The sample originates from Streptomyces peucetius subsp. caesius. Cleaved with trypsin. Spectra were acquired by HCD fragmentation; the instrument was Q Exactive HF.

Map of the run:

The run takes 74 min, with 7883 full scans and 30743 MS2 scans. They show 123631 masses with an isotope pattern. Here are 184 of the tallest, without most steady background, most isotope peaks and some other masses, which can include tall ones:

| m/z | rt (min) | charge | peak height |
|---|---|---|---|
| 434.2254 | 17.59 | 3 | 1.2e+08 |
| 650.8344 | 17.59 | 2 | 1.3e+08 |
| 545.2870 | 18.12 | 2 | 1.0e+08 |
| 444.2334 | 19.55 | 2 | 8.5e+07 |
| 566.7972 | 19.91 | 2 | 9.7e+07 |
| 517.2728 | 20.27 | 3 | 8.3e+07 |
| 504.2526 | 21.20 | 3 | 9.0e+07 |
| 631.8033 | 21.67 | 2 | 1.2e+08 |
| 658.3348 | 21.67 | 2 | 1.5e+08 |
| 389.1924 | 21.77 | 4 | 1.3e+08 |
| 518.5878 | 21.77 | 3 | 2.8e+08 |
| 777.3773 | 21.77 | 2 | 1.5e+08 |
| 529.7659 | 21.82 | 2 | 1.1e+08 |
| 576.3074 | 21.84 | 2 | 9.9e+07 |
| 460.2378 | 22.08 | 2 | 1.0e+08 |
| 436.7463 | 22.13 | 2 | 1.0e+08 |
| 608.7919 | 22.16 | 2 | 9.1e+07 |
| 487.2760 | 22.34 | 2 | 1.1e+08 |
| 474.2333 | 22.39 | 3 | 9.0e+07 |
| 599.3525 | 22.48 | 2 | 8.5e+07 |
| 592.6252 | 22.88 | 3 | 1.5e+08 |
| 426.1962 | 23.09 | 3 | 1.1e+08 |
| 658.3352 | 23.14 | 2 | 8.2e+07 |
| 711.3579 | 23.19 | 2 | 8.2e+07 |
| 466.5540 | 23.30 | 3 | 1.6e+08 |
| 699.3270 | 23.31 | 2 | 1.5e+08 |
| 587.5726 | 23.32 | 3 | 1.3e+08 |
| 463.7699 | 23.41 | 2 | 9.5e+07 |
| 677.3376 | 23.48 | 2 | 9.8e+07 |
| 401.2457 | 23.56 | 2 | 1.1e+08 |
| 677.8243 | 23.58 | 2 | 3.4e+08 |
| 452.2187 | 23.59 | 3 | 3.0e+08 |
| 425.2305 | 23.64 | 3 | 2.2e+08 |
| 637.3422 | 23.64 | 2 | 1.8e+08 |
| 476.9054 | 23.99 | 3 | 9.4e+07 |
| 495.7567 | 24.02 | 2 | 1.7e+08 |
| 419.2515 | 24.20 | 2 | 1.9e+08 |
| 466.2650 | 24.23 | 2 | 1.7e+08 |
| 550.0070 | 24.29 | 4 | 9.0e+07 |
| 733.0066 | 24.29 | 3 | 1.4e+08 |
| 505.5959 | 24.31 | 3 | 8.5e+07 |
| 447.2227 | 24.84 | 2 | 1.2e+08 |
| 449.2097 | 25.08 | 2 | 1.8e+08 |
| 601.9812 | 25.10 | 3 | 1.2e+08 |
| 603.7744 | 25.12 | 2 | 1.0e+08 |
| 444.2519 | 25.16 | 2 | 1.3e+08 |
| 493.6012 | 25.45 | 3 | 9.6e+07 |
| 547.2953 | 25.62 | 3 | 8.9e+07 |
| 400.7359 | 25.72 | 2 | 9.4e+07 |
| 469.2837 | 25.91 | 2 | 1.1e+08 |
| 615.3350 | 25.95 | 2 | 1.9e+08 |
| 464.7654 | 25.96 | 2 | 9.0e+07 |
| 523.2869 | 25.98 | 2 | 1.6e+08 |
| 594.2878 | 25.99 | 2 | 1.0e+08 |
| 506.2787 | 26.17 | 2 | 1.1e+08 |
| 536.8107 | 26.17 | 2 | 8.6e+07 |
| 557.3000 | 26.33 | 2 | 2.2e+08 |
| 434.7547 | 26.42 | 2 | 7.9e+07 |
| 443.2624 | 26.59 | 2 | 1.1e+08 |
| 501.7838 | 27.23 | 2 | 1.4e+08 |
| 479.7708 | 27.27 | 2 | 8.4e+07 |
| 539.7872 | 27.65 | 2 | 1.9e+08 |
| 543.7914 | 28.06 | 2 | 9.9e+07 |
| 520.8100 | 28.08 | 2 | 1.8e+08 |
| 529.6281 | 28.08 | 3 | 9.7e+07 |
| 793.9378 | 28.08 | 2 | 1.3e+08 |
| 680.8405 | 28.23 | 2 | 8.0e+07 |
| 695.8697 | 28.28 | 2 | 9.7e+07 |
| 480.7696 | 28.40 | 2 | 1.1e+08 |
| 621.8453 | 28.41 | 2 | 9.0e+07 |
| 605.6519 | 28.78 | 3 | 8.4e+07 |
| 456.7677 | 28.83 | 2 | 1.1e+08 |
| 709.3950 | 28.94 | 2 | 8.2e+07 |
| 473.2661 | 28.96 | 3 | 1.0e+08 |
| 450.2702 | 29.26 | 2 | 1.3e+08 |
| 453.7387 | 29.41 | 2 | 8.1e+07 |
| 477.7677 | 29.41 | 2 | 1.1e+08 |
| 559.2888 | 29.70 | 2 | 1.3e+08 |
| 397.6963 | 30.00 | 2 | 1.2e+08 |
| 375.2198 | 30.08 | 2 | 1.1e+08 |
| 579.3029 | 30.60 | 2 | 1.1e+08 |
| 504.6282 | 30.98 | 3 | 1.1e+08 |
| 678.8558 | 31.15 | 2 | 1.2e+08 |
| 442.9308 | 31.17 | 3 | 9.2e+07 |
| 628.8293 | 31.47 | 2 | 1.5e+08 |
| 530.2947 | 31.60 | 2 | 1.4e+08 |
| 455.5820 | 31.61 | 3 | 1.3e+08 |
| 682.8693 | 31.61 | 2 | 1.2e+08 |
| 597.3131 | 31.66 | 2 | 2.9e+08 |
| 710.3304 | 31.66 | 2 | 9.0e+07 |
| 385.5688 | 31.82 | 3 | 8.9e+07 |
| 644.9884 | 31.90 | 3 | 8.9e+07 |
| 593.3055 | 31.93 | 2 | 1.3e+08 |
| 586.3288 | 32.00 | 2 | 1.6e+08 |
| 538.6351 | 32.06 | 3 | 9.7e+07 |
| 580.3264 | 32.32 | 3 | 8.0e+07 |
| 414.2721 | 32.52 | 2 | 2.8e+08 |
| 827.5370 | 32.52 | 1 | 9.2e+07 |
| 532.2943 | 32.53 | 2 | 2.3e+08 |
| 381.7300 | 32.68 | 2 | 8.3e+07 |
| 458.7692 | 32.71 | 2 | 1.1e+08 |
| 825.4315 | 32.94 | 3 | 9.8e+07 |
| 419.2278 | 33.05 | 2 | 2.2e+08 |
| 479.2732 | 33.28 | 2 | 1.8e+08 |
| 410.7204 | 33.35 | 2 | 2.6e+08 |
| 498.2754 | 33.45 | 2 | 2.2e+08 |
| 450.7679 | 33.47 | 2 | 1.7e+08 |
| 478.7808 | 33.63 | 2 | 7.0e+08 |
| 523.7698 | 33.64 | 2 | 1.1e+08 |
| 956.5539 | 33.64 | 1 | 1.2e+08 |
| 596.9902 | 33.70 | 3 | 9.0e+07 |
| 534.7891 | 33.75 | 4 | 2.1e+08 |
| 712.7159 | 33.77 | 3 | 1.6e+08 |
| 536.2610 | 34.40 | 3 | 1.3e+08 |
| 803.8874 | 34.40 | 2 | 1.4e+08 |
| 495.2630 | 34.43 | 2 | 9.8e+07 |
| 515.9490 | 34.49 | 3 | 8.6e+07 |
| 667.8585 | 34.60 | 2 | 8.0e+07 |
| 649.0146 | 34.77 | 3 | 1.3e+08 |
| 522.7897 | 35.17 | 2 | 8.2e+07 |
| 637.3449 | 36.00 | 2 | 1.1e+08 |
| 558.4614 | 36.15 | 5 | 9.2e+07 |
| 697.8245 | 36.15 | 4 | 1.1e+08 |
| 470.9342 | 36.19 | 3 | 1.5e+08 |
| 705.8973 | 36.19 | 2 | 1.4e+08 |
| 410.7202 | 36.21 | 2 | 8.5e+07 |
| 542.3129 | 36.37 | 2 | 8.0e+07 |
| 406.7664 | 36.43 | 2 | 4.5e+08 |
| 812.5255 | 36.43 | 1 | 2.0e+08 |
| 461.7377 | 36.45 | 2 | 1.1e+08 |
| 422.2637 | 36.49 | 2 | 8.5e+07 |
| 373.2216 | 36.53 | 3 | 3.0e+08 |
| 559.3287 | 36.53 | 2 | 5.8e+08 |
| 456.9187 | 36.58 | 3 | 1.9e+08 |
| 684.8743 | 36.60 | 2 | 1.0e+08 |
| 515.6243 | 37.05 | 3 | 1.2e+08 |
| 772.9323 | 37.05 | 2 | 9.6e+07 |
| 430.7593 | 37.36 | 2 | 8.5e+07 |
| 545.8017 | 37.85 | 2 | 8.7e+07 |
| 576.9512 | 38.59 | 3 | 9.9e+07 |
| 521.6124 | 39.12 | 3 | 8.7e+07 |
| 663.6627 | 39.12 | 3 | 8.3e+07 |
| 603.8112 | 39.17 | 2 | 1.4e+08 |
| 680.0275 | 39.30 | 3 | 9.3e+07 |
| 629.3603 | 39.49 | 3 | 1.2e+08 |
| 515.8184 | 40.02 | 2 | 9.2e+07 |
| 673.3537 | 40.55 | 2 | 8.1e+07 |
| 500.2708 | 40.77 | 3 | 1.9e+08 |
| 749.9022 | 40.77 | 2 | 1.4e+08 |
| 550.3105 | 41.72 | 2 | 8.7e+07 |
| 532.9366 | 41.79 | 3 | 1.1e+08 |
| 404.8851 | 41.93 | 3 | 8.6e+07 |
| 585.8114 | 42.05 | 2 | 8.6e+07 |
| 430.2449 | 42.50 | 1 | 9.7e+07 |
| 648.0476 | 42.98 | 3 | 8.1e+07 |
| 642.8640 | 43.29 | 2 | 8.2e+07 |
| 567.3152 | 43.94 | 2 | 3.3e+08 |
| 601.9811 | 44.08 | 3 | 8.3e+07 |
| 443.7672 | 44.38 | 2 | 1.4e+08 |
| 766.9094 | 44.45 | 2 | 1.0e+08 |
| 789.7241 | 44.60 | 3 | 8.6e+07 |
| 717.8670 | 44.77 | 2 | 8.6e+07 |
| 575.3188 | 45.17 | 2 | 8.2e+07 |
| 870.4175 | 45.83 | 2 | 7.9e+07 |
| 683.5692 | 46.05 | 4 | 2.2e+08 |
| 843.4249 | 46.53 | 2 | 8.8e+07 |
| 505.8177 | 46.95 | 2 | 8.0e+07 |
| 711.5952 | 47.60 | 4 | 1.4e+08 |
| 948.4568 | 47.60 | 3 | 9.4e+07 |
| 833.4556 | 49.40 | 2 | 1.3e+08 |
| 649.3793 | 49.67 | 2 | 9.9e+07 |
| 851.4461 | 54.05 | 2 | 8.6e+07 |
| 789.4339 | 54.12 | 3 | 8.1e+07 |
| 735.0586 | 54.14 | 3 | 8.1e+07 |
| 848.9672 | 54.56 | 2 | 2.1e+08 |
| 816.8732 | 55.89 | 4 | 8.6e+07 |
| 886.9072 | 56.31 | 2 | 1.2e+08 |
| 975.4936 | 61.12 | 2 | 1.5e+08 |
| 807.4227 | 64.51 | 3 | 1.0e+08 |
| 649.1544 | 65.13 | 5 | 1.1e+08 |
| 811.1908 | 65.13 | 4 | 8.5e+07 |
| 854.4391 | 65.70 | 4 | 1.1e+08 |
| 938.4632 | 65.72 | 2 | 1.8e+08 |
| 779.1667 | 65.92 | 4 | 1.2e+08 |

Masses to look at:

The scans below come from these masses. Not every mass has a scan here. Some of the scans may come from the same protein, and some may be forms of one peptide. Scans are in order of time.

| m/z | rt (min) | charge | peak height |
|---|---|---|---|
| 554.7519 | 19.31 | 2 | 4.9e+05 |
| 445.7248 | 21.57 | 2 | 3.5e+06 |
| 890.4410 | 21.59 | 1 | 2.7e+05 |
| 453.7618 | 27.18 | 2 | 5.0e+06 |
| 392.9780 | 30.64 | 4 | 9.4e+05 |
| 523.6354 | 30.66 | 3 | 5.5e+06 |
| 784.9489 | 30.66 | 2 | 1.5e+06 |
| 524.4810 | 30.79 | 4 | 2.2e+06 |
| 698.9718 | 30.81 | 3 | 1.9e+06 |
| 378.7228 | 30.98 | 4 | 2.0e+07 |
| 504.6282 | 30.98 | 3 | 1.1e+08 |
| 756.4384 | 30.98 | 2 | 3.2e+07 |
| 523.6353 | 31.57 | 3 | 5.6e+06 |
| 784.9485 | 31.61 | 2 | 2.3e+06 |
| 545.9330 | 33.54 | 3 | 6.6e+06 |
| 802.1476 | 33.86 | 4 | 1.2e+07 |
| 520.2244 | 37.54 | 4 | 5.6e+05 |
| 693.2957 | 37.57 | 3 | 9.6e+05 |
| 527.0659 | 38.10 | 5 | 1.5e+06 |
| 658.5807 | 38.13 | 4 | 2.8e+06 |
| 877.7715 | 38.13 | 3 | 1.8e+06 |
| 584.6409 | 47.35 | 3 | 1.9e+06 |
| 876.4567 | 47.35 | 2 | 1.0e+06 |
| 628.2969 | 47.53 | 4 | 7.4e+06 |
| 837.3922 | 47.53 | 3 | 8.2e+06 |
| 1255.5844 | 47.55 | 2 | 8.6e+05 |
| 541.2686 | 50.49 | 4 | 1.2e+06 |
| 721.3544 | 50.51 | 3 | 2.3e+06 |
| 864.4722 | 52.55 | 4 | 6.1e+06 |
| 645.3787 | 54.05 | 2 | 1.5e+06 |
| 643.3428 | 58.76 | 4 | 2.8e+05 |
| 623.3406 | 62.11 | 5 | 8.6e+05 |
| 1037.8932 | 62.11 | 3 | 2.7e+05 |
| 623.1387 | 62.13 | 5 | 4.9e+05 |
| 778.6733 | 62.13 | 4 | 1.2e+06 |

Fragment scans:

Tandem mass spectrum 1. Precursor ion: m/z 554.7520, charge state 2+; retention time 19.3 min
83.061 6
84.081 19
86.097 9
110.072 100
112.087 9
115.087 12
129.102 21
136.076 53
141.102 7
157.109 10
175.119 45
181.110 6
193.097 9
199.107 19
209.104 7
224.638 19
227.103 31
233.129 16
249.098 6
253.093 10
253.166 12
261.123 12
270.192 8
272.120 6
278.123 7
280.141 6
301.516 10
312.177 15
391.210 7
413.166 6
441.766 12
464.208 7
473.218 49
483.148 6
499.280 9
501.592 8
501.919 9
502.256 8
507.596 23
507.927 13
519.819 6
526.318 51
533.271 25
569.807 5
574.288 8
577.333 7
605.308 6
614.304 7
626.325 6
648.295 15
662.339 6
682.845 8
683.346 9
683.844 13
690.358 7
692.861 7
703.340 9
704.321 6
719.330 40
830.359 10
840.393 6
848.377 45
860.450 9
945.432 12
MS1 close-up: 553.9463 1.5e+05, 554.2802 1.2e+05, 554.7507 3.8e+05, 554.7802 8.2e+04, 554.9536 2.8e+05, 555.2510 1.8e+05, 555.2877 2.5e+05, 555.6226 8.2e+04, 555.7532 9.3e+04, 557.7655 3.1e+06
Fragment assignments: y(1) at 175.119 | y(5) at 533.271 | y(6) at 648.295 | y(7) at 719.330 | y(8) at 848.377 | y(9) at 945.432 | y(9)++ at 473.218 | b(2) at 261.123 | y(1)-H2O at 157.109 | y(8)-H2O at 830.359 | y(9)-H2O++ at 464.208 | a(2) at 233.129 | int PEAD at 413.166 | immonium R-NH3 at 112.087 | immonium Y at 136.076
Matches:
1) YPEADGTAER	99%

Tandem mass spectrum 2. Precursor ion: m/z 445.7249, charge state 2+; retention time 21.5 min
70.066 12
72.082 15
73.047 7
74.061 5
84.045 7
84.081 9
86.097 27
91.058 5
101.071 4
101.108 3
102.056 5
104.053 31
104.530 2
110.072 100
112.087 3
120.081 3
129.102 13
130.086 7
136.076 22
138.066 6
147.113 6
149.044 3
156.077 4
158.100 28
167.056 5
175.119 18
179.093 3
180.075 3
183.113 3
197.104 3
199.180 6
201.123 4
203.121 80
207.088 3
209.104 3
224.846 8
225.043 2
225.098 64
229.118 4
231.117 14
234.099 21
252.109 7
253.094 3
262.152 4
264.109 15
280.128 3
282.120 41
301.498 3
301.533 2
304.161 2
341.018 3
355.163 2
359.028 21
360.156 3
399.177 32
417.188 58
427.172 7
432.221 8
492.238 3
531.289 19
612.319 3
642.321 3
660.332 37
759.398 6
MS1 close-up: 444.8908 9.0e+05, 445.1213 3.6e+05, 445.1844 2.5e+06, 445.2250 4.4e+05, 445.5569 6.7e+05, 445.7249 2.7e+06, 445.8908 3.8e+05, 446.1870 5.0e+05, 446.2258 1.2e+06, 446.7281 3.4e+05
Fragment assignments: y(1) at 175.119 | y(2) at 304.161 | y(3) at 432.221 | y(4) at 531.289 | y(5) at 660.332 | y(6) at 759.398 | b(2) at 231.117 | b(3) at 360.156 | y(5)-H2O at 642.321 | a(2) at 203.121 | immonium V at 72.082 | immonium E-H2O at 84.045 | immonium Q at 101.071 | immonium E at 102.056 | immonium M at 104.053 | immonium R-NH3 at 112.087
Matches:
1) MVEVQER	99%
Source protein: UTP--glucose-1-phosphate uridylyltransferase (galU, A0ABY6I6N6)

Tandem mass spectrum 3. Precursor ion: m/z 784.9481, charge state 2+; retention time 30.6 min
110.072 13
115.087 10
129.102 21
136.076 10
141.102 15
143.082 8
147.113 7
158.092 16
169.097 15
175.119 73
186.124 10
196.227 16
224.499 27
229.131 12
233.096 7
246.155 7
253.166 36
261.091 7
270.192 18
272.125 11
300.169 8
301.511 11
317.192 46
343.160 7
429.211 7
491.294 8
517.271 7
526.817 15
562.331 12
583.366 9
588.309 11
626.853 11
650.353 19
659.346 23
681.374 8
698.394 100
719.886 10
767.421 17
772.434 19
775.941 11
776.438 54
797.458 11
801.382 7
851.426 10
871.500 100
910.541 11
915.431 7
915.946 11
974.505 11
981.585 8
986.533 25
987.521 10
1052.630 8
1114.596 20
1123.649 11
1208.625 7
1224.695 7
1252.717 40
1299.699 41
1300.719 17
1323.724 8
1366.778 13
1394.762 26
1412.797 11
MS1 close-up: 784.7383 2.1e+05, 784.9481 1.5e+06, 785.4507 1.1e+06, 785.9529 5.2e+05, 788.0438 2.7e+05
Fragment assignments: y(1) at 175.119 | y(2) at 246.155 | y(3) at 317.192 | y(5) at 517.271 | y(6) at 588.309 | y(7) at 659.346 | y(8) at 772.434 | y(9) at 871.500 | y(10) at 986.533 | y(11) at 1114.596 | y(12) at 1299.699 | y(12)++ at 650.353 | b(2) at 270.192 | b(4) at 583.366 | b(5) at 698.394 | b(6) at 797.458 | b(7) at 910.541 | b(8) at 981.585 | b(8)++ at 491.294 | b(9) at 1052.630 | b(9)++ at 526.817 | b(10) at 1123.649 | b(10)++ at 562.331 | b(11) at 1252.717 | b(11)++ at 626.853 | b(12) at 1323.724 | b(13) at 1394.762 | y(1)-NH3 at 158.092 | y(2)-NH3 at 229.131 | y(3)-NH3 at 300.169 | y(4)-NH3 at 429.211 | y(13)-NH3++ at 719.886 | b(2)-NH3 at 253.166 | b(5)-NH3 at 681.374 | a(13) at 1366.778 | parent-H2O++ at 775.941 | parent-NH3++ at 776.438 | int AA-CO at 115.087 | int AA at 143.082 | int AAE at 272.125 | int QDV at 343.160
Matches:
1) IRK[+57.0215]QDVIAAAEAAR	90%

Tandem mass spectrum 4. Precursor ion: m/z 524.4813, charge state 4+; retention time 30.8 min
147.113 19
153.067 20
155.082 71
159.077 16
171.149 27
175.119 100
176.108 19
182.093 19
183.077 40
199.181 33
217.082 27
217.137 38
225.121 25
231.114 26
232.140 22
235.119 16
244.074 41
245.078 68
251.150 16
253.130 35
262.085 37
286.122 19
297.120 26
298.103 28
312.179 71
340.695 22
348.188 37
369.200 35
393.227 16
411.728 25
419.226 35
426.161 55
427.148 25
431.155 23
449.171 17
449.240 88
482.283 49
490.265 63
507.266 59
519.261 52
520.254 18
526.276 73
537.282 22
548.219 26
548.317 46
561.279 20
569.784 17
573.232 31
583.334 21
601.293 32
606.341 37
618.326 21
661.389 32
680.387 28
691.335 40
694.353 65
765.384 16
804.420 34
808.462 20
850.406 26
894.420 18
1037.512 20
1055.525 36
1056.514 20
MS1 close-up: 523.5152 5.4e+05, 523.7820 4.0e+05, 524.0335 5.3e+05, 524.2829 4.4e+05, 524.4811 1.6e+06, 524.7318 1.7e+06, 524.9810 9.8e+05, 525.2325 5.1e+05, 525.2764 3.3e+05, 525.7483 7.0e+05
Fragment assignments: y(1) at 175.119 | y(2) at 312.179 | y(3) at 449.240 | y(3)++ at 225.121 | y(5) at 661.389 | y(6) at 808.462 | y(8) at 1055.525 | y(8)-H2O at 1037.512 | y(8)-H2O++ at 519.261
Matches:
1) QQDEFTC[+57.0215]MSC[+57.0215]FLVHHR	90%

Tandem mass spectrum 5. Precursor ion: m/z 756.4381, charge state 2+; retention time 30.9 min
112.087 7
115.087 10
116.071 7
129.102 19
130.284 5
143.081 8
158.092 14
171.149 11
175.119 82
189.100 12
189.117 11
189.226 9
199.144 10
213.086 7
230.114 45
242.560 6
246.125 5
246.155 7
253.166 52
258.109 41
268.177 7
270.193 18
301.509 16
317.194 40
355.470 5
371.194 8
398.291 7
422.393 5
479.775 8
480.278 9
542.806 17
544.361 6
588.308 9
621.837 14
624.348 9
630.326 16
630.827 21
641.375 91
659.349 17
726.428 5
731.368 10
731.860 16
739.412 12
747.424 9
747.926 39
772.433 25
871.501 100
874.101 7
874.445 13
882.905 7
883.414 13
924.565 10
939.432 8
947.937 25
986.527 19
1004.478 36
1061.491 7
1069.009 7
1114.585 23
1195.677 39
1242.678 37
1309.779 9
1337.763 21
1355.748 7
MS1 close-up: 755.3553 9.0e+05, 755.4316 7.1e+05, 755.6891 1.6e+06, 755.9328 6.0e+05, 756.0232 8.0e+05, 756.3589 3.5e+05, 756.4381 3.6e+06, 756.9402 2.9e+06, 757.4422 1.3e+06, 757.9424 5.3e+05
Against scan 3, this peptide measures about 57.02 Da lighter. Shared peaks include scan 3's y(2), y(3), y(6), y(7), y(8), y(9), y(10) and y(11). Moved by the same mass: scan 3's b(5) to 641.375, b(8) to 924.565, b(11) to 1195.677, b(13) to 1337.763, y(12) to 1242.678.
Fragment assignments: y(1) at 175.119 | y(2) at 246.155 | y(3) at 317.194 | y(6) at 588.308 | y(7) at 659.349 | y(8) at 772.433 | y(9) at 871.501 | y(10) at 986.527 | y(11) at 1114.585 | y(12) at 1242.678 | y(12)++ at 621.837 | b(2) at 270.193 | b(3) at 398.291 | b(5) at 641.375 | b(8) at 924.565 | b(11) at 1195.677 | b(13) at 1337.763 | y(1)-NH3 at 158.092 | b(2)-NH3 at 253.166 | b(5)-NH3 at 624.348 | parent-H2O++ at 747.424 | parent-NH3++ at 747.926 | int AA-CO at 115.087 | int AA at 143.081 | immonium R-NH3 at 112.087
Matches:
1) IRKQDVIAAAEAAR	99%

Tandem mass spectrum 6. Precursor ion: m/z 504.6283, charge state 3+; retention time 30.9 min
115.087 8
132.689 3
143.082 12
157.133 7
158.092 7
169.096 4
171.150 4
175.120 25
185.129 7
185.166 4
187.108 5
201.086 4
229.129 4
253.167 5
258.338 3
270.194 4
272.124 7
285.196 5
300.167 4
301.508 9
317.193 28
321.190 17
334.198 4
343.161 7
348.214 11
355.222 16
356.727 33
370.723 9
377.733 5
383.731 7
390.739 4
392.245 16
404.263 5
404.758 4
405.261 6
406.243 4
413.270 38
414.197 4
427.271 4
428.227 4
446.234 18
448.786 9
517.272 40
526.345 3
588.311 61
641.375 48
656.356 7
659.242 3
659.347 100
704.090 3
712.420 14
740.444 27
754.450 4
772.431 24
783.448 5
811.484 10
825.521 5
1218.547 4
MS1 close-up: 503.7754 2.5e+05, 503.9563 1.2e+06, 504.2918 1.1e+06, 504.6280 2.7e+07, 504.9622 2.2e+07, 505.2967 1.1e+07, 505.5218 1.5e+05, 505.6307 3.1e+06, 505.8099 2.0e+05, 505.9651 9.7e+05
The same neutral mass as scan 5, in a different charge state and at about the same time. Recurring here: scan 5's b(2), b(5), y(1), y(3), y(6), y(7) and y(8).
Fragment assignments: y(1) at 175.120 | y(3) at 317.193 | y(4) at 446.234 | y(5) at 517.272 | y(6) at 588.311 | y(7) at 659.347 | y(8) at 772.431 | b(2) at 270.194 | b(4) at 526.345 | b(5) at 641.375 | b(5)++ at 321.190 | b(6) at 740.444 | b(6)++ at 370.723 | b(7)++ at 427.271 | y(1)-NH3 at 158.092 | y(2)-NH3 at 229.129 | y(3)-NH3 at 300.167 | y(4)-H2O at 428.227 | b(2)-NH3 at 253.167 | int AA-CO at 115.087 | int AA at 143.082 | int IA-CO at 157.133 | int IA at 185.129 | int AE at 201.086 | int AAE at 272.124 | int QDV at 343.161
Matches:
1) IRKQDVIAAAEAAR	99%

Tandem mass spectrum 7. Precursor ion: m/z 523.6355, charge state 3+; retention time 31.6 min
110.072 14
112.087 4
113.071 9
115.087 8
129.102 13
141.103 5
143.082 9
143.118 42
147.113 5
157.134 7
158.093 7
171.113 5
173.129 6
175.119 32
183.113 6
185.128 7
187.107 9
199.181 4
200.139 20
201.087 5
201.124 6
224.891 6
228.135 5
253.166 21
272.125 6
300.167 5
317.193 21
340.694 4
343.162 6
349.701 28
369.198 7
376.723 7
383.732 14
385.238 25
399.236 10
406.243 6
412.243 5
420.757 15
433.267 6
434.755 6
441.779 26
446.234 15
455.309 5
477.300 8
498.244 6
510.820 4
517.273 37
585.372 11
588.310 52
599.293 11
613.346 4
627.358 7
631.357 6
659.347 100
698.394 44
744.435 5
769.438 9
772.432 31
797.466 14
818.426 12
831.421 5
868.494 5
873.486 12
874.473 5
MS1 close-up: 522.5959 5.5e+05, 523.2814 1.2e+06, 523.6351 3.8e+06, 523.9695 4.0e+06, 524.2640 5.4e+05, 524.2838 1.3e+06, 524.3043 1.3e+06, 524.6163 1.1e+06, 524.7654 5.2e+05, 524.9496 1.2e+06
Fragment assignments: y(1) at 175.119 | y(3) at 317.193 | y(4) at 446.234 | y(5) at 517.273 | y(6) at 588.310 | y(7) at 659.347 | y(8) at 772.432 | b(3) at 455.309 | b(5) at 698.394 | b(5)++ at 349.701 | b(6) at 797.466 | b(6)++ at 399.236 | y(1)-NH3 at 158.093 | y(3)-NH3 at 300.167 | b(2)-NH3 at 253.166 | b(5)-H2O++ at 340.694 | int AA-CO at 115.087 | int AA at 143.082 | int IA-CO at 157.134 | int IA at 185.128 | int AE at 201.087 | int AAE at 272.125 | int QDV at 343.162 | immonium R-NH3 at 112.087
Matches:
1) IRK[+57.0215]QDVIAAAEAAR	45%
2) [+57.0215]-IRKQDVIAAAEAAR	40%
These differ only in where the modification sits.

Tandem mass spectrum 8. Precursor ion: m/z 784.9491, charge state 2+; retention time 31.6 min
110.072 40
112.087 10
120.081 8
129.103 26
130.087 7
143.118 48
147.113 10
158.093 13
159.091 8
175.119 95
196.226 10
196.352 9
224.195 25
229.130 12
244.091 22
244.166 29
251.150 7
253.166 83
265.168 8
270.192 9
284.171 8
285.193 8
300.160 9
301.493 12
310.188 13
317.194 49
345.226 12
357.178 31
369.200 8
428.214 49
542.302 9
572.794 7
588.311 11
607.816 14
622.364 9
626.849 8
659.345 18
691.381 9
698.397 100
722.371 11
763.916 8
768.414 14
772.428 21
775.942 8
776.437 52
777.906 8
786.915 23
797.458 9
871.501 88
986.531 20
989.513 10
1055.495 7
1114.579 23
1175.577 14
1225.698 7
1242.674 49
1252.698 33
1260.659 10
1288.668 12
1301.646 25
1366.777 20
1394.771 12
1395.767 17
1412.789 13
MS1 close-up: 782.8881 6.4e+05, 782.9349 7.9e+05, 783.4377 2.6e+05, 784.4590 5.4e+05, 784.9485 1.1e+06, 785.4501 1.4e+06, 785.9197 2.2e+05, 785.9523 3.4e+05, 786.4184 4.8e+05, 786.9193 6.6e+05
The same precursor as scan 3. A modification may sit on another residue here, which would move the fragments between the two sites. Recurring here: that scan's y(1), y(3), y(6), y(7), y(8), y(9), y(10) and y(11).
Fragment assignments: y(1) at 175.119 | y(3) at 317.194 | y(6) at 588.311 | y(7) at 659.345 | y(8) at 772.428 | y(9) at 871.501 | y(10) at 986.531 | y(11) at 1114.579 | y(12) at 1242.674 | b(5) at 698.397 | b(6) at 797.458 | b(11) at 1252.698 | b(11)++ at 626.849 | b(13) at 1394.771 | y(1)-NH3 at 158.093 | y(2)-NH3 at 229.130 | y(13)-NH3++ at 691.381 | b(2)-NH3 at 310.188 | a(1) at 143.118 | a(13) at 1366.777 | parent-H2O++ at 775.942 | parent-NH3++ at 776.437 | int QD at 244.091 | immonium R-NH3 at 112.087 | b(13) 13C at 1395.767
Matches:
1) [+57.0215]-IRKQDVIAAAEAAR	55%
2) IRK[+57.0215]QDVIAAAEAAR	15%
These differ only in where the modification sits.

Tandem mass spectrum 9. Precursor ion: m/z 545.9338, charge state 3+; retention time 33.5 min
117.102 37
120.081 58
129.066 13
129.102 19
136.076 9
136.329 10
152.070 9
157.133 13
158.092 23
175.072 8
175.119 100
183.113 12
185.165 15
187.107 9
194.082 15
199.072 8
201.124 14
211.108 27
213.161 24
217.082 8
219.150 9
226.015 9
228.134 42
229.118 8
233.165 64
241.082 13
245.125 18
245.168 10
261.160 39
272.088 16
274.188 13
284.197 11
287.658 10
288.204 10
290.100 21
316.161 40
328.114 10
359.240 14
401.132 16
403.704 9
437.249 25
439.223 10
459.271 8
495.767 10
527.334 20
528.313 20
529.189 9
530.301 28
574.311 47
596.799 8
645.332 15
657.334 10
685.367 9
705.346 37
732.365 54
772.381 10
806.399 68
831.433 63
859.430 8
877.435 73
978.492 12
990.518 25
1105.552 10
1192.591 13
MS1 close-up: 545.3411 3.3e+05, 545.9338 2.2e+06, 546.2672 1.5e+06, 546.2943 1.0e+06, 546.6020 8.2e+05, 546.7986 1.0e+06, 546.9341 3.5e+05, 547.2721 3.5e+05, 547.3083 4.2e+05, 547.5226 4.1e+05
Fragment assignments: y(1) at 175.119 | y(2) at 274.188 | y(3) at 437.249 | y(4) at 574.311 | y(4)++ at 287.658 | y(5) at 705.346 | y(6) at 806.399 | y(6)++ at 403.704 | y(7) at 877.435 | y(7)++ at 439.223 | y(8) at 990.518 | y(8)++ at 495.767 | y(9) at 1105.552 | y(10) at 1192.591 | y(10)++ at 596.799 | b(2) at 228.134 | y(1)-NH3 at 158.092 | y(7)-H2O at 859.430 | b(2)-NH3 at 211.108 | int SS at 175.072 | int ES-H2O at 199.072 | int DL-CO at 201.124 | int ES at 217.082 | int DL at 229.118 | int SSD-H2O at 272.088 | int SSD at 290.100 | immonium Y at 136.076
Matches:
1) VQESSDLATMHYVR	99%
Source protein: UTP--glucose-1-phosphate uridylyltransferase (galU, A0ABY6I6N6)

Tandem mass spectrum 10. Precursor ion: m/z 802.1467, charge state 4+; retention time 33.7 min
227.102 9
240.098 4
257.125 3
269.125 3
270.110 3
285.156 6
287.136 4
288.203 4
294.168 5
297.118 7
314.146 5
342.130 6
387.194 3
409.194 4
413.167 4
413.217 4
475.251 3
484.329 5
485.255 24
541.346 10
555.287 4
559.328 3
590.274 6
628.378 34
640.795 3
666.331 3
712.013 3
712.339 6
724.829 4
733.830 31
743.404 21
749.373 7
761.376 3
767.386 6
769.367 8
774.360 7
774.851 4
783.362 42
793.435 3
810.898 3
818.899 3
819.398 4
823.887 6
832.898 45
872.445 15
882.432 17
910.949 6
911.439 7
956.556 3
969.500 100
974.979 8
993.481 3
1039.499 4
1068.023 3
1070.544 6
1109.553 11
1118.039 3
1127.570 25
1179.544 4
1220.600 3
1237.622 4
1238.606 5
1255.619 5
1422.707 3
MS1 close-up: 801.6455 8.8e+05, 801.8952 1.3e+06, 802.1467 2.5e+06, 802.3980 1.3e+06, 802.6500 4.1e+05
Fragment assignments: y(2) at 288.203 | y(4) at 484.329 | y(5) at 541.346 | y(6) at 628.378 | y(7) at 743.404 | y(8) at 872.445 | y(9) at 969.500 | y(9)++ at 485.255 | y(10) at 1070.544 | y(11) at 1127.570 | y(12) at 1255.619 | b(2) at 294.168 | b(3) at 409.194 | b(5) at 666.331 | b(6) at 767.386 | b(8) at 993.481 | b(10) at 1179.544 | b(10)++ at 590.274 | b(11)++ at 640.795 | b(13)++ at 733.830 | b(14)++ at 783.362 | b(15)++ at 832.898 | b(16)++ at 882.432 | b(17)++ at 910.949 | b(18)++ at 974.979 | b(20)+++ at 712.013 | b(21)++ at 1118.039 | y(11)-H2O at 1109.553 | y(11)-H2O++ at 555.287 | y(12)-H2O at 1237.622 | y(12)-NH3 at 1238.606 | y(14)-H2O at 1422.707 | y(14)-NH3++ at 712.339 | b(6)-H2O at 749.373 | b(13)-H2O++ at 724.829 | b(14)-H2O++ at 774.360 | b(14)-NH3++ at 774.851 | b(15)-H2O++ at 823.887 | int PE at 227.102 | int QQ at 257.125 | int QGT-H2O at 269.125 | int VGQ at 285.156 | int QGT at 287.136 | int GQQ at 314.146 | int PED at 342.130 | int PEAD at 413.167 | int VGQQ at 413.217
Matches:
1) HRDKETPEADTGEVVVGQQGTPEDSGPVLR picked at isotope +2	99%

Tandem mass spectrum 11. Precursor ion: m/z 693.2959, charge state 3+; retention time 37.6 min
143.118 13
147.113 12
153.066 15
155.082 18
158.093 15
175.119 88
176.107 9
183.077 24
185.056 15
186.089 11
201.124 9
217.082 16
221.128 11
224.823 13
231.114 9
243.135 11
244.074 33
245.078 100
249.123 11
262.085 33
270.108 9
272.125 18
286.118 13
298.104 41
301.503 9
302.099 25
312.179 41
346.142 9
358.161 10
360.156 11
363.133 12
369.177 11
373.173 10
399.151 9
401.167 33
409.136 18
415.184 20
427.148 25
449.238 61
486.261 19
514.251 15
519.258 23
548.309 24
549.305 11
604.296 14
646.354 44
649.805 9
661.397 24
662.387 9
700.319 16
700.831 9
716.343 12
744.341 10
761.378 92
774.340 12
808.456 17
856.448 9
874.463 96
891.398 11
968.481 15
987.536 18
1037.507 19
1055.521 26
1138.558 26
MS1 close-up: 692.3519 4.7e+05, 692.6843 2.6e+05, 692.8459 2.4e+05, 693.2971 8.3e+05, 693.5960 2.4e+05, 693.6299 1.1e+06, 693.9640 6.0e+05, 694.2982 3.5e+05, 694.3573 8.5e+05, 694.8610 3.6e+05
Against scan 4, this peptide measures about 17.03 Da lighter. Recurring here: scan 4's y(1), y(2), y(3), y(5), y(6) and y(8).
Fragment assignments: y(1) at 175.119 | y(2) at 312.179 | y(3) at 449.238 | y(4) at 548.309 | y(5) at 661.397 | y(6) at 808.456 | y(7) at 968.481 | y(8) at 1055.521 | y(1)-NH3 at 158.093 | y(8)-H2O at 1037.507 | y(8)-H2O++ at 519.258
Matches:
1) [-17.0265]-QQDEFTC[+57.0215]MSC[+57.0215]FLVHHR	99%

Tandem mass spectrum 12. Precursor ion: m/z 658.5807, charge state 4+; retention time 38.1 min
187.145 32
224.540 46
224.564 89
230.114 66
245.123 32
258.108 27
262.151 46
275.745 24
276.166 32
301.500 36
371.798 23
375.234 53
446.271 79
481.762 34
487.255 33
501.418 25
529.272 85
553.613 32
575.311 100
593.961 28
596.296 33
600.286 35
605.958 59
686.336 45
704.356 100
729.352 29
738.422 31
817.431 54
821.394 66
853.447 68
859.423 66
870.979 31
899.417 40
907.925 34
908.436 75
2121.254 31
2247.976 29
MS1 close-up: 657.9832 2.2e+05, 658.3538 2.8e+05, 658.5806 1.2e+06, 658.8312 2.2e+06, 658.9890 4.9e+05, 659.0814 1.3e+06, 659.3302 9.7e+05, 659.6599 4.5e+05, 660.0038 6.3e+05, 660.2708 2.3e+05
Fragment assignments: y(2) at 262.151 | y(3) at 375.234 | y(4) at 446.271 | y(5) at 575.311 | y(6) at 704.356 | y(7) at 817.431 | y(13)++ at 821.394 | b(6) at 738.422 | b(7) at 853.447 | b(14)++ at 907.925 | b(16)+++ at 686.336 | b(17)+++ at 729.352 | y(2)-NH3 at 245.123 | b(8)-NH3++ at 487.255 | b(14)-NH3++ at 899.417
Matches:
1) NKRPLEDHFDRNYELEEALSR	90%
Source protein: UTP--glucose-1-phosphate uridylyltransferase (galU, A0ABY6I6N6)

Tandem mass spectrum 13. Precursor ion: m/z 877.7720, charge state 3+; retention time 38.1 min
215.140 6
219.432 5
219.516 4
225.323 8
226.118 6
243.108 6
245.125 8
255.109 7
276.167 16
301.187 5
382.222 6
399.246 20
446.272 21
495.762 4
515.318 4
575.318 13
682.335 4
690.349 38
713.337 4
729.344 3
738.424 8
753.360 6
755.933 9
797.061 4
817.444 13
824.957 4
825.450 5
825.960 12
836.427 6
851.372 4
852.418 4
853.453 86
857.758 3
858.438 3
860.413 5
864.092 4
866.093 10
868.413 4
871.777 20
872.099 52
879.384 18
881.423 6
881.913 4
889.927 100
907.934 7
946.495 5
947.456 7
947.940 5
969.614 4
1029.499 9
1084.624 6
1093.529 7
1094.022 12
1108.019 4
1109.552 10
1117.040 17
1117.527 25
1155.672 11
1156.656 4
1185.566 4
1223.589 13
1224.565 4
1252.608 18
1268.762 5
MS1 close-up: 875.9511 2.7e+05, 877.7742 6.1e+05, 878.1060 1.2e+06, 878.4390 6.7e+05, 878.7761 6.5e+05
Same neutral mass as scan 12, at another charge and at about the same time. The peaks in common include scan 12's b(6), b(7), b(14)++, y(4), y(5) and y(7).
Fragment assignments: y(4) at 446.272 | y(5) at 575.318 | y(7) at 817.444 | y(8) at 946.495 | y(9) at 1109.552 | y(10) at 1223.589 | y(11)++ at 690.349 | y(14)++ at 889.927 | y(15)++ at 947.456 | y(18)++ at 1117.040 | y(19)+++ at 797.061 | b(3) at 399.246 | b(6) at 738.424 | b(7) at 853.453 | b(8)++ at 495.762 | b(10) at 1252.608 | b(14)++ at 907.934 | b(17)++ at 1093.529 | b(19)++ at 1185.566 | y(2)-NH3 at 245.125 | y(14)-NH3++ at 881.423 | y(18)-H2O++ at 1108.019 | b(2)-NH3 at 226.118 | b(3)-NH3 at 382.222 | b(7)-NH3 at 836.427 | b(12)-NH3++ at 753.360 | parent-H2O+++ at 871.777 | parent-NH3+++ at 872.099 | b(17)++ 13C at 1094.022
Matches:
1) NKRPLEDHFDRNYELEEALSR	99%
Source protein: UTP--glucose-1-phosphate uridylyltransferase (galU, A0ABY6I6N6)

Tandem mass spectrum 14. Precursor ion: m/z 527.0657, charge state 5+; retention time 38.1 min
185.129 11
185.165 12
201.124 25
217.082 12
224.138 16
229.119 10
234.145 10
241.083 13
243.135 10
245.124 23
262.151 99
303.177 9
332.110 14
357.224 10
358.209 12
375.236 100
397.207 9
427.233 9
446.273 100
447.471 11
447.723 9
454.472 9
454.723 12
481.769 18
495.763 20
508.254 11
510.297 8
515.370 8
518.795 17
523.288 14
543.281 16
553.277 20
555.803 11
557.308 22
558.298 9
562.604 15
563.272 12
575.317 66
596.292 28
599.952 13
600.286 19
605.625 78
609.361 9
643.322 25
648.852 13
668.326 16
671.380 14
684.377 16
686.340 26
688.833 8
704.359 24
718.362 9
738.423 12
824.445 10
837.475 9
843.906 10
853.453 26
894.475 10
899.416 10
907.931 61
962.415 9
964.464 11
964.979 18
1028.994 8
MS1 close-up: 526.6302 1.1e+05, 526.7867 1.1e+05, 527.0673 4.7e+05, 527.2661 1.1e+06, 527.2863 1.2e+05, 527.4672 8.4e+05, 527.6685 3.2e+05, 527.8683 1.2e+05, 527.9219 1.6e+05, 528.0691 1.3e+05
Same neutral mass as scan 12, in a different charge state and at about the same time. The peaks in common include that scan's b(7), b(14)++, b(16)+++, y(2), y(3), y(4), y(5) and y(6).
Fragment assignments: y(2) at 262.151 | y(3) at 375.236 | y(4) at 446.273 | y(5) at 575.317 | y(6) at 704.359 | b(6) at 738.423 | b(7) at 853.453 | b(7)++ at 427.233 | b(8)++ at 495.763 | b(12)+++ at 508.254 | b(13)+++ at 562.604 | b(14)++ at 907.931 | b(14)+++ at 605.625 | b(15)++ at 964.464 | b(15)+++ at 643.322 | b(16)++ at 1028.994 | b(16)+++ at 686.340 | y(2)-NH3 at 245.124 | y(3)-H2O at 357.224 | y(3)-NH3 at 358.209 | y(5)-H2O at 557.308 | y(5)-NH3 at 558.298 | b(14)-NH3++ at 899.416 | int AL at 185.129 | int LS at 201.124 | int LE at 243.135
Matches:
1) NKRPLEDHFDRNYELEEALSR	99%
Source protein: UTP--glucose-1-phosphate uridylyltransferase (galU, A0ABY6I6N6)

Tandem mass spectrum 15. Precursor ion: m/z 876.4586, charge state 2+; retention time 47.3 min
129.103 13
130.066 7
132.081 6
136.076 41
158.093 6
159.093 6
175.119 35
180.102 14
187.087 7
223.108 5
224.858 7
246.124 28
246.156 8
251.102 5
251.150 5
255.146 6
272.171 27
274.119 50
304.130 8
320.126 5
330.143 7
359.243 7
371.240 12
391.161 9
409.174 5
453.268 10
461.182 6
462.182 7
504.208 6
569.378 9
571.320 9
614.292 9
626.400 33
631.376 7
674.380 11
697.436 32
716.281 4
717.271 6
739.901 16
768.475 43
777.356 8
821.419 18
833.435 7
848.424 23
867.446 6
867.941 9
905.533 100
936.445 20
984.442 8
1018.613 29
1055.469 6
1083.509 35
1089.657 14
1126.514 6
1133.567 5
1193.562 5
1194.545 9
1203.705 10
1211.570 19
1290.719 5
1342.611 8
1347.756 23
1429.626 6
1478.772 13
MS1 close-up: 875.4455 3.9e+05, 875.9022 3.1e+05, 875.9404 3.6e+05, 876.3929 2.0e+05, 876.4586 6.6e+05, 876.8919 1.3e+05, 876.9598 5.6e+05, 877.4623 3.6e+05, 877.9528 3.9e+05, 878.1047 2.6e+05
Fragment assignments: y(1) at 175.119 | y(2) at 246.156 | y(3) at 359.243 | y(5) at 569.378 | y(6) at 626.400 | y(7) at 697.436 | y(8) at 768.475 | y(9) at 905.533 | y(9)++ at 453.268 | y(10) at 1018.613 | y(11) at 1089.657 | y(12) at 1203.705 | y(13) at 1290.719 | y(14) at 1347.756 | y(14)++ at 674.380 | y(15)++ at 739.901 | b(2) at 274.119 | b(4) at 462.182 | b(9) at 984.442 | b(10) at 1055.469 | b(11) at 1126.514 | y(1)-NH3 at 158.093 | b(7)-H2O at 716.281 | b(7)-NH3 at 717.271 | a(2) at 246.124 | parent-H2O++ at 867.446 | parent-NH3++ at 867.941 | int IH at 251.150 | int GSNA at 330.143 | immonium W at 159.093
Matches:
1) SWMGSNAIHAAGPILAR	99%
Probable second peptide in the scan: ASYSMQFDSYAEVPR, 2+, precursor 875.89. Ions: y(2) at 272.171 | y(3) at 371.240 | b(4) at 409.174 | y(5) at 571.320 | y(7) at 821.419 | y(8) at 936.445 | y(9) at 1083.509 | y(10) at 1211.570 | y(11) at 1342.611

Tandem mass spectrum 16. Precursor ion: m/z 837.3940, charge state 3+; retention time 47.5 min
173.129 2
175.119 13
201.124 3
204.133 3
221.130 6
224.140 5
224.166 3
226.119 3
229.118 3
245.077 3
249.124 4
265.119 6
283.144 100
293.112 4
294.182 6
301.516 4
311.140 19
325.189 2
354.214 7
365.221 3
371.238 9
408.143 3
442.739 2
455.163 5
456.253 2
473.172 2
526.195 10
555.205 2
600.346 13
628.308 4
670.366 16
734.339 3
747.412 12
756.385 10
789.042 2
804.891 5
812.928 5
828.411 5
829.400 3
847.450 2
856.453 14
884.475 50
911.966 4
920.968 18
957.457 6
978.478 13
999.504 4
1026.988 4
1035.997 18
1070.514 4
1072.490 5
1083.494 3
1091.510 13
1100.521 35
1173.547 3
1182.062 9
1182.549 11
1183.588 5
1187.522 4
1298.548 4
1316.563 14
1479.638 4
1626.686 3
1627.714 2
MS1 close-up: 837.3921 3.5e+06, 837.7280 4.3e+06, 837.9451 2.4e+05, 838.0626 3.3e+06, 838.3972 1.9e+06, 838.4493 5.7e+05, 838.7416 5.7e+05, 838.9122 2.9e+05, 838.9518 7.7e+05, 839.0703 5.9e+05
Fragment assignments: y(1) at 175.119 | y(3) at 371.238 | y(5) at 600.346 | y(6) at 747.412 | y(7) at 884.475 | y(7)++ at 442.739 | y(8) at 999.504 | y(11)++ at 670.366 | y(13)++ at 756.385 | y(14)++ at 812.928 | y(15)++ at 856.453 | y(16)++ at 920.968 | y(17)++ at 978.478 | y(18)++ at 1035.997 | y(19)++ at 1100.521 | y(20)++ at 1182.062 | b(2) at 311.140 | b(4) at 555.205 | b(14) at 1626.686 | y(3)-NH3 at 354.214 | y(15)-H2O++ at 847.450 | y(16)-H2O++ at 911.966 | y(18)-H2O++ at 1026.988 | y(19)-H2O++ at 1091.510 | y(20)-NH3++ at 1173.547 | a(2) at 283.144 | int SI-CO at 173.129 | int SI at 201.124 | int FT-CO at 221.130 | int QP at 226.119 | int ED at 245.077 | int FT at 249.124 | int YE-CO at 265.119 | int YE at 293.112 | int QPV at 325.189 | int YED at 408.143 | int DRLA at 456.253
Matches:
1) FYEDDESIGDRLADHFTQPVR	99%

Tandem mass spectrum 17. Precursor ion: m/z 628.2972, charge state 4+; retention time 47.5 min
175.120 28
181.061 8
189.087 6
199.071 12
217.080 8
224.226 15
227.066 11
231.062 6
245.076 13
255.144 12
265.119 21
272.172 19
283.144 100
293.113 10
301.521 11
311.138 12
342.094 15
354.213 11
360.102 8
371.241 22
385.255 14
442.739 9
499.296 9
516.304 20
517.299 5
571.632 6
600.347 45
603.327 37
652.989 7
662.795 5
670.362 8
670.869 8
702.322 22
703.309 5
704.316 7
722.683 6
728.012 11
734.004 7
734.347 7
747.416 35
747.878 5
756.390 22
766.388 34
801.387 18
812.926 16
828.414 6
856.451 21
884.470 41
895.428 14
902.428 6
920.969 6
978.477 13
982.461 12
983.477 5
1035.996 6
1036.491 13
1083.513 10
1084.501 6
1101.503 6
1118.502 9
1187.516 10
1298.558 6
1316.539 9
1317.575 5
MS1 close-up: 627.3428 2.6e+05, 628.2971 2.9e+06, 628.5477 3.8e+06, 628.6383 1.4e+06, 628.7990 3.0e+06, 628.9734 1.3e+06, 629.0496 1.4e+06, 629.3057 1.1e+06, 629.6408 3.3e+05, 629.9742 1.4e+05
Same neutral mass as scan 16, at another charge and at about the same time. Recurring here: that scan's y(7)++, y(11)++, y(13)++, y(14)++, y(15)++, y(16)++, y(17)++ and y(18)++.
Fragment assignments: y(1) at 175.120 | y(3) at 371.241 | y(4) at 499.296 | y(5) at 600.347 | y(6) at 747.416 | y(7) at 884.470 | y(7)++ at 442.739 | y(11)++ at 670.362 | y(13)++ at 756.390 | y(14)++ at 812.926 | y(15)++ at 856.451 | y(16)++ at 920.969 | y(17)++ at 978.477 | y(18)++ at 1035.996 | y(19)+++ at 734.004 | b(2) at 311.138 | y(3)-NH3 at 354.213 | y(8)-NH3 at 982.461 | y(13)-NH3++ at 747.878 | a(2) at 283.144 | int ES-CO at 189.087 | int ES-H2O at 199.071 | int ES at 217.080 | int ED-H2O at 227.066 | int DD at 231.062 | int ED at 245.076 | int YE-CO at 265.119 | int YE at 293.113 | int EDD-H2O at 342.094 | int EDD at 360.102 | y(11)++ 13C at 670.869 | y(18)++ 13C at 1036.491
Matches:
1) FYEDDESIGDRLADHFTQPVR	98%
Probable second peptide in the scan: KGSGEGWVTSEYSMLPR, 3+, precursor 628.64. Ions: y(2) at 272.172 | y(3) at 385.255 | y(5) at 603.327 | b(7) at 702.322 | y(6) at 766.388 | b(8) at 801.387 | y(7) at 895.428 | y(9) at 1083.513

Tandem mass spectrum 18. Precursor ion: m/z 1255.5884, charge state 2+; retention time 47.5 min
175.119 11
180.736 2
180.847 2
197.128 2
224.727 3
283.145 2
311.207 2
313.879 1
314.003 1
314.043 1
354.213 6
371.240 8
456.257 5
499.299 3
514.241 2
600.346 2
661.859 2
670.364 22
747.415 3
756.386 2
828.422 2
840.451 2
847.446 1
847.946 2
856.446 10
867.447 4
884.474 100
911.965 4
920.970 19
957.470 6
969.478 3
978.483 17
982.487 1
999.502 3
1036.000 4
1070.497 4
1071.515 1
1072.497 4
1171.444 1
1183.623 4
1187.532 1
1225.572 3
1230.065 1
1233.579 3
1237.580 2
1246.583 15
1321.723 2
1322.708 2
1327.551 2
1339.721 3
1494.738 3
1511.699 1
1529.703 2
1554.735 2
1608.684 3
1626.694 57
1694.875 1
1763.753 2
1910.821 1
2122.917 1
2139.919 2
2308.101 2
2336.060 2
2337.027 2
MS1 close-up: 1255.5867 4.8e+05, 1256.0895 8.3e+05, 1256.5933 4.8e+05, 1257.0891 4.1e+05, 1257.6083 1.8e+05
The same neutral mass as scan 16, in a different charge state and at about the same time. Shared peaks include scan 16's y(7), y(8), y(11)++, y(13)++, y(15)++, y(16)++, y(17)++ and y(18)++.
Fragment assignments: y(1) at 175.119 | y(3) at 371.240 | y(4) at 499.299 | y(5) at 600.346 | y(6) at 747.415 | y(7) at 884.474 | y(8) at 999.502 | y(10) at 1183.623 | y(11) at 1339.721 | y(11)++ at 670.364 | y(13)++ at 756.386 | y(15)++ at 856.446 | y(16)++ at 920.970 | y(17)++ at 978.483 | y(18)++ at 1036.000 | b(10) at 1171.444 | b(11) at 1327.551 | b(14) at 1626.694 | b(15) at 1763.753 | b(16) at 1910.821 | b(18) at 2139.919 | b(20) at 2336.060 | y(3)-NH3 at 354.213 | y(7)-NH3 at 867.447 | y(11)-H2O at 1321.723 | y(11)-NH3 at 1322.708 | y(11)-NH3++ at 661.859 | y(13)-NH3 at 1494.738 | y(15)-NH3 at 1694.875 | y(15)-H2O++ at 847.446 | y(16)-H2O++ at 911.965 | y(17)-H2O++ at 969.478 | b(14)-H2O at 1608.684 | b(18)-NH3 at 2122.917 | a(2) at 283.145 | parent-H2O++ at 1246.583 | int PV at 197.128 | int DRLA at 456.257 | int HFTQ at 514.241 | y(15)-H2O++ 13C at 847.946
Matches:
1) FYEDDESIGDRLADHFTQPVR	99%

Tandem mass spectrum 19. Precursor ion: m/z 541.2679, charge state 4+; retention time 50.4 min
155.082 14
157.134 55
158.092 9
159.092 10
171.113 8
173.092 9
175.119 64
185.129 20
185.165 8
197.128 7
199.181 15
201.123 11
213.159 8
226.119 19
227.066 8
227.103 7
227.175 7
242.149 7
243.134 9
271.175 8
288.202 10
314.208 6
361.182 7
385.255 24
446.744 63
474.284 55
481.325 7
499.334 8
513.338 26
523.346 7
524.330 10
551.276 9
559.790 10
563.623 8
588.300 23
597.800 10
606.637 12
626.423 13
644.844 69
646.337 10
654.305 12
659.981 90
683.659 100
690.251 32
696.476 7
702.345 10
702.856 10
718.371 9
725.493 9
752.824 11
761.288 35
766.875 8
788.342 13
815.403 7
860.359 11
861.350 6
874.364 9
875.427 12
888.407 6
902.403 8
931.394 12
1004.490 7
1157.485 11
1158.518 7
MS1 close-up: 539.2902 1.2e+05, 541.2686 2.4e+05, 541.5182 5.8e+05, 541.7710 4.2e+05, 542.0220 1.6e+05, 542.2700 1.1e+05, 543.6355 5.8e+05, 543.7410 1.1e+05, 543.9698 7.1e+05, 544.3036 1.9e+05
Fragment assignments: y(1) at 175.119 | y(2) at 288.202 | y(3) at 474.284 | y(6)++ at 446.744 | y(8)++ at 559.790 | y(9)++ at 588.300 | y(10)++ at 644.844 | y(12)++ at 766.875 | y(13)+++ at 563.623 | y(14)+++ at 606.637 | y(15)+++ at 659.981 | y(16)+++ at 683.659 | b(2) at 185.129 | y(1)-NH3 at 158.092 | y(2)-NH3 at 271.175 | y(7)-NH3 at 1004.490 | y(8)-NH3++ at 551.276 | a(2) at 157.134 | int GP at 155.082 | int LG at 171.113 | int PE at 227.103 | immonium W at 159.092
Matches:
1) LAC[+57.0215]EREDLGPEFRDWLR	99%
Source protein: UTP--glucose-1-phosphate uridylyltransferase (galU, A0ABY6I6N6)

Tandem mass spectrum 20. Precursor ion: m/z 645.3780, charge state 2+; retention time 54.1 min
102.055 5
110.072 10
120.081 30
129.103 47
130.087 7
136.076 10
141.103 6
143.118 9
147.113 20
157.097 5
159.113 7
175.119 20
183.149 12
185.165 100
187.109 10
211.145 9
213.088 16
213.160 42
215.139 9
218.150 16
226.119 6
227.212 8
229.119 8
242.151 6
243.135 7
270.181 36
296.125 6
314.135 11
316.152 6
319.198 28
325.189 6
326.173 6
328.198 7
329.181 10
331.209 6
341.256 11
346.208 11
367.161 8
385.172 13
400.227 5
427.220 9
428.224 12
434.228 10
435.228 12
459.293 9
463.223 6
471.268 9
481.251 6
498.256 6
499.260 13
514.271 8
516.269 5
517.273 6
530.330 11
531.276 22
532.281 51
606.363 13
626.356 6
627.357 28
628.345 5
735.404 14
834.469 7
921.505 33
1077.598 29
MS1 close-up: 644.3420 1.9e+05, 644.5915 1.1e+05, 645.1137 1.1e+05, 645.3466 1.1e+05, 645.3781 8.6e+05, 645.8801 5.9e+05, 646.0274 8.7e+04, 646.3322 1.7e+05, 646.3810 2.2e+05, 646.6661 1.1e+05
Fragment assignments: y(1) at 147.113 | y(2) at 218.150 | y(3) at 346.208 | y(4) at 459.293 | y(5) at 606.363 | y(6) at 735.404 | y(7) at 834.469 | y(8) at 921.505 | y(10) at 1077.598 | b(2) at 213.160 | b(3) at 270.181 | y(1)-H2O at 129.103 | y(1)-NH3 at 130.087 | y(3)-H2O at 328.198 | y(3)-NH3 at 329.181 | a(2) at 185.165 | int VG at 157.097 | int VS-CO at 159.113 | int VS at 187.109 | int VE at 229.119 | int LQ at 242.151 | int SVE at 316.152 | immonium E at 102.055 | immonium F at 120.081
Matches:
1) LVGVSVEFLQAK	99%
Source protein: Cytokinin riboside 5'-monophosphate phosphoribohydrolase (OGH68_25930, A0ABY6IC32)

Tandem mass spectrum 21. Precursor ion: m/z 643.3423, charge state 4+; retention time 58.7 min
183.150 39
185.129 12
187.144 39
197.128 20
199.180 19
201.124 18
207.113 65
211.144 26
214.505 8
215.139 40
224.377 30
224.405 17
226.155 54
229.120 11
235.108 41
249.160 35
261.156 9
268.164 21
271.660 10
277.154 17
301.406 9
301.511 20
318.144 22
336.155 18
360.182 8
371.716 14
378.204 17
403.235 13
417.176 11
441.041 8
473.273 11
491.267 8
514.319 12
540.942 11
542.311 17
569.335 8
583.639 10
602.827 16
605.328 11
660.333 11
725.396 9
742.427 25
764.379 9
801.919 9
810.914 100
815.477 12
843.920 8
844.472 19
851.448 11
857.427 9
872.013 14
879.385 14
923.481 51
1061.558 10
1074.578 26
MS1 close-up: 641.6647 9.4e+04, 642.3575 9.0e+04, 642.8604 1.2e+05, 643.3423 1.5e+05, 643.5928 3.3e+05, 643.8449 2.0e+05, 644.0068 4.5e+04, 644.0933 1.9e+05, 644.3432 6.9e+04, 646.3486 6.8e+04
Fragment assignments: y(5) at 542.311 | y(5)++ at 271.660 | y(7) at 742.427 | y(7)++ at 371.716 | y(11)++ at 602.827 | y(12)++ at 660.333 | y(15)++ at 810.914 | y(15)+++ at 540.942 | y(16)+++ at 583.639 | y(17)++ at 923.481 | y(19)++ at 1061.558 | b(2) at 235.108 | b(3) at 336.155 | b(6) at 725.396 | y(15)-H2O++ at 801.919 | b(3)-H2O at 318.144 | a(2) at 207.113 | int LPG at 268.164 | int TLY at 378.204 | int PGFD at 417.176
Matches:
1) YATLYLPKPGFDAYLDSLPGGRR	90%

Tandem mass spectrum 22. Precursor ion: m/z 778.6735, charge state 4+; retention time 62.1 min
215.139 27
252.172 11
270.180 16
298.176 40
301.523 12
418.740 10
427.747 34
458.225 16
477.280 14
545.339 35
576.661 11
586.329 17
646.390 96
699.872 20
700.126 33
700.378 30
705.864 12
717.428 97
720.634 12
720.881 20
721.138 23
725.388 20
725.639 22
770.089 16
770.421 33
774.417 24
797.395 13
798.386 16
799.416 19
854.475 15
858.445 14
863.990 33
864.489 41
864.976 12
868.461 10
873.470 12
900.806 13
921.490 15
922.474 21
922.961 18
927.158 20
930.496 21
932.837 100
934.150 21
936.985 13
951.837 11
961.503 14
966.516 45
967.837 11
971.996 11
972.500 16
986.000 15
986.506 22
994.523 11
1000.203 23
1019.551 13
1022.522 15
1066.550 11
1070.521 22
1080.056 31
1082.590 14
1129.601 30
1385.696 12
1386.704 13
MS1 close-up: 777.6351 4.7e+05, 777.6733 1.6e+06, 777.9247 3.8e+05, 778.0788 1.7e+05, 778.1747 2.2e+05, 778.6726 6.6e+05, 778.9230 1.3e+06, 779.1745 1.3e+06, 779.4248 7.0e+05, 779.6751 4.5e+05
Fragment assignments: y(5) at 545.339 | y(6) at 646.390 | y(7) at 717.428 | y(8) at 854.475 | y(8)++ at 427.747 | y(9)++ at 477.280 | y(10) at 1082.590 | y(15)++ at 863.990 | y(16)++ at 921.490 | y(18)++ at 1019.551 | y(20)+++ at 770.089 | y(24)+++ at 932.837 | y(24)++++ at 699.872 | y(25)+++ at 966.516 | y(26)+++ at 1000.203 | b(2) at 215.139 | b(12) at 1385.696 | b(18)++ at 1080.056 | b(19)++ at 1129.601 | y(8)-H2O++ at 418.740 | y(13)-NH3++ at 725.388 | b(3)-H2O at 298.176 | parent-NH3++++ at 774.417 | y(24)++++ 13C at 700.126 | y(24)++++ 13C2 at 700.378 | y(20)+++ 13C at 770.421 | y(15)++ 13C at 864.489 | b(12) 13C at 1386.704
Matches:
1) LTTPYIDRNPVDLFRLDEVHATGSLLR	99%

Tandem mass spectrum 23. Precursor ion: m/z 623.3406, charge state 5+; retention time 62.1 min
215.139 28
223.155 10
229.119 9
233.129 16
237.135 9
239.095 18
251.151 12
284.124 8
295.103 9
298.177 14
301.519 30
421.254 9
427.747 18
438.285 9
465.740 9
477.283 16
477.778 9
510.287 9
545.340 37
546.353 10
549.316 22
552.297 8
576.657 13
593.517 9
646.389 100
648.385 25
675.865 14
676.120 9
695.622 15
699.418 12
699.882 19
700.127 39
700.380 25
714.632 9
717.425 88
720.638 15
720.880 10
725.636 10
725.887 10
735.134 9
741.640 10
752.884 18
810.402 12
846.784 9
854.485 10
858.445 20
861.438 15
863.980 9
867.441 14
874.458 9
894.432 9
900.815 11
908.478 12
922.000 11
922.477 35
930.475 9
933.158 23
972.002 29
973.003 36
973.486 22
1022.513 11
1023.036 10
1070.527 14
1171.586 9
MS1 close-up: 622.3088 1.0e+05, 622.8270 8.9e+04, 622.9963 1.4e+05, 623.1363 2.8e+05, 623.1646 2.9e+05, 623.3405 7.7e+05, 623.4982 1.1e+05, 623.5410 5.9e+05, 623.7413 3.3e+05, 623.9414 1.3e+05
Fragment assignments: y(5) at 545.340 | y(6) at 646.389 | y(7) at 717.425 | y(8) at 854.485 | y(8)++ at 427.747 | y(9)++ at 477.283 | y(15)++ at 863.980 | b(2) at 215.139 | y(7)-H2O at 699.418 | b(3)-H2O at 298.177
Matches:
1) LTTPYIDRNPVDLFRLDEVHATGSLLR picked at isotope +1	90%

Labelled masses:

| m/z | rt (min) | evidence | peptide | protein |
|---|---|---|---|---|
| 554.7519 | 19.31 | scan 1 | YPEADGTAER | - |
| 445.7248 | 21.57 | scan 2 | MVEVQER | galU |
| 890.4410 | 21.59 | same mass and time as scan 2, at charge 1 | MVEVQER | galU |
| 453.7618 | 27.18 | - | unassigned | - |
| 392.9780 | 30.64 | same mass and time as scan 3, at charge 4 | IRK[+57.0215]QDVIAAAEAAR | - |
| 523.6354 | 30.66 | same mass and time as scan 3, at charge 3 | IRK[+57.0215]QDVIAAAEAAR | - |
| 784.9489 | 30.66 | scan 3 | IRK[+57.0215]QDVIAAAEAAR | - |
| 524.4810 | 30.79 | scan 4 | QQDEFTC[+57.0215]MSC[+57.0215]FLVHHR | - |
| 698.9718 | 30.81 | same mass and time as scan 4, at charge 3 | QQDEFTC[+57.0215]MSC[+57.0215]FLVHHR | - |
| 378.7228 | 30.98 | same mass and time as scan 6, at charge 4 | IRKQDVIAAAEAAR | - |
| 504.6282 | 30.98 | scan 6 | IRKQDVIAAAEAAR | - |
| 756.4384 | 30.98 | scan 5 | IRKQDVIAAAEAAR | - |
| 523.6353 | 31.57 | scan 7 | IRK[+57.0215]QDVIAAAEAAR (site uncertain) | - |
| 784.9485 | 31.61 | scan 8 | [+57.0215]-IRKQDVIAAAEAAR (uncertain) | - |
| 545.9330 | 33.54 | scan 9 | VQESSDLATMHYVR | galU |
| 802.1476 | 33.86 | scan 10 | HRDKETPEADTGEVVVGQQGTPEDSGPVLR picked at isotope +2 | - |
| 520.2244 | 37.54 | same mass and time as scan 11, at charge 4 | [-17.0265]-QQDEFTC[+57.0215]MSC[+57.0215]FLVHHR | - |
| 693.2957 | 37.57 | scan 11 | [-17.0265]-QQDEFTC[+57.0215]MSC[+57.0215]FLVHHR | - |
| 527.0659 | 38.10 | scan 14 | NKRPLEDHFDRNYELEEALSR | galU |
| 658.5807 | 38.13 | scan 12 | NKRPLEDHFDRNYELEEALSR | galU |
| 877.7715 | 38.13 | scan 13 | NKRPLEDHFDRNYELEEALSR | galU |
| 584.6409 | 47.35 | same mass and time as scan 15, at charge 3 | SWMGSNAIHAAGPILAR | - |
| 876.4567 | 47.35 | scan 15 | SWMGSNAIHAAGPILAR | - |
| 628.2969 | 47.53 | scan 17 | FYEDDESIGDRLADHFTQPVR | - |
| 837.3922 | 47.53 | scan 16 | FYEDDESIGDRLADHFTQPVR | - |
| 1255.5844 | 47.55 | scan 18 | FYEDDESIGDRLADHFTQPVR | - |
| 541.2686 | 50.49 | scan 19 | LAC[+57.0215]EREDLGPEFRDWLR | galU |
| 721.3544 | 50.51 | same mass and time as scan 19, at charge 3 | LAC[+57.0215]EREDLGPEFRDWLR | galU |
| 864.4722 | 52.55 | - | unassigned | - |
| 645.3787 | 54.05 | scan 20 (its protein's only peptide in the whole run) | LVGVSVEFLQAK | Cytokinin riboside 5'-monophosphate phosphoribohydrolase (A0ABY6IC32) (rests on one peptide) |
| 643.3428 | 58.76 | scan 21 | YATLYLPKPGFDAYLDSLPGGRR | - |
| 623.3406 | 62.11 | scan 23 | LTTPYIDRNPVDLFRLDEVHATGSLLR picked at isotope +1 | - |
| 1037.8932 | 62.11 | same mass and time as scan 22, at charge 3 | LTTPYIDRNPVDLFRLDEVHATGSLLR | - |
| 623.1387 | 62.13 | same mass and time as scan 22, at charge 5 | LTTPYIDRNPVDLFRLDEVHATGSLLR | - |
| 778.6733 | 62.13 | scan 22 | LTTPYIDRNPVDLFRLDEVHATGSLLR | - |

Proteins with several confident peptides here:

- Scans 2, 9, 12, 13, 14 and 19: 4 peptides of UTP--glucose-1-phosphate uridylyltransferase (galU, A0ABY6I6N6). These scans cover residues 64-84, 94-107, 149-155 and 285-301 of its 308 residues.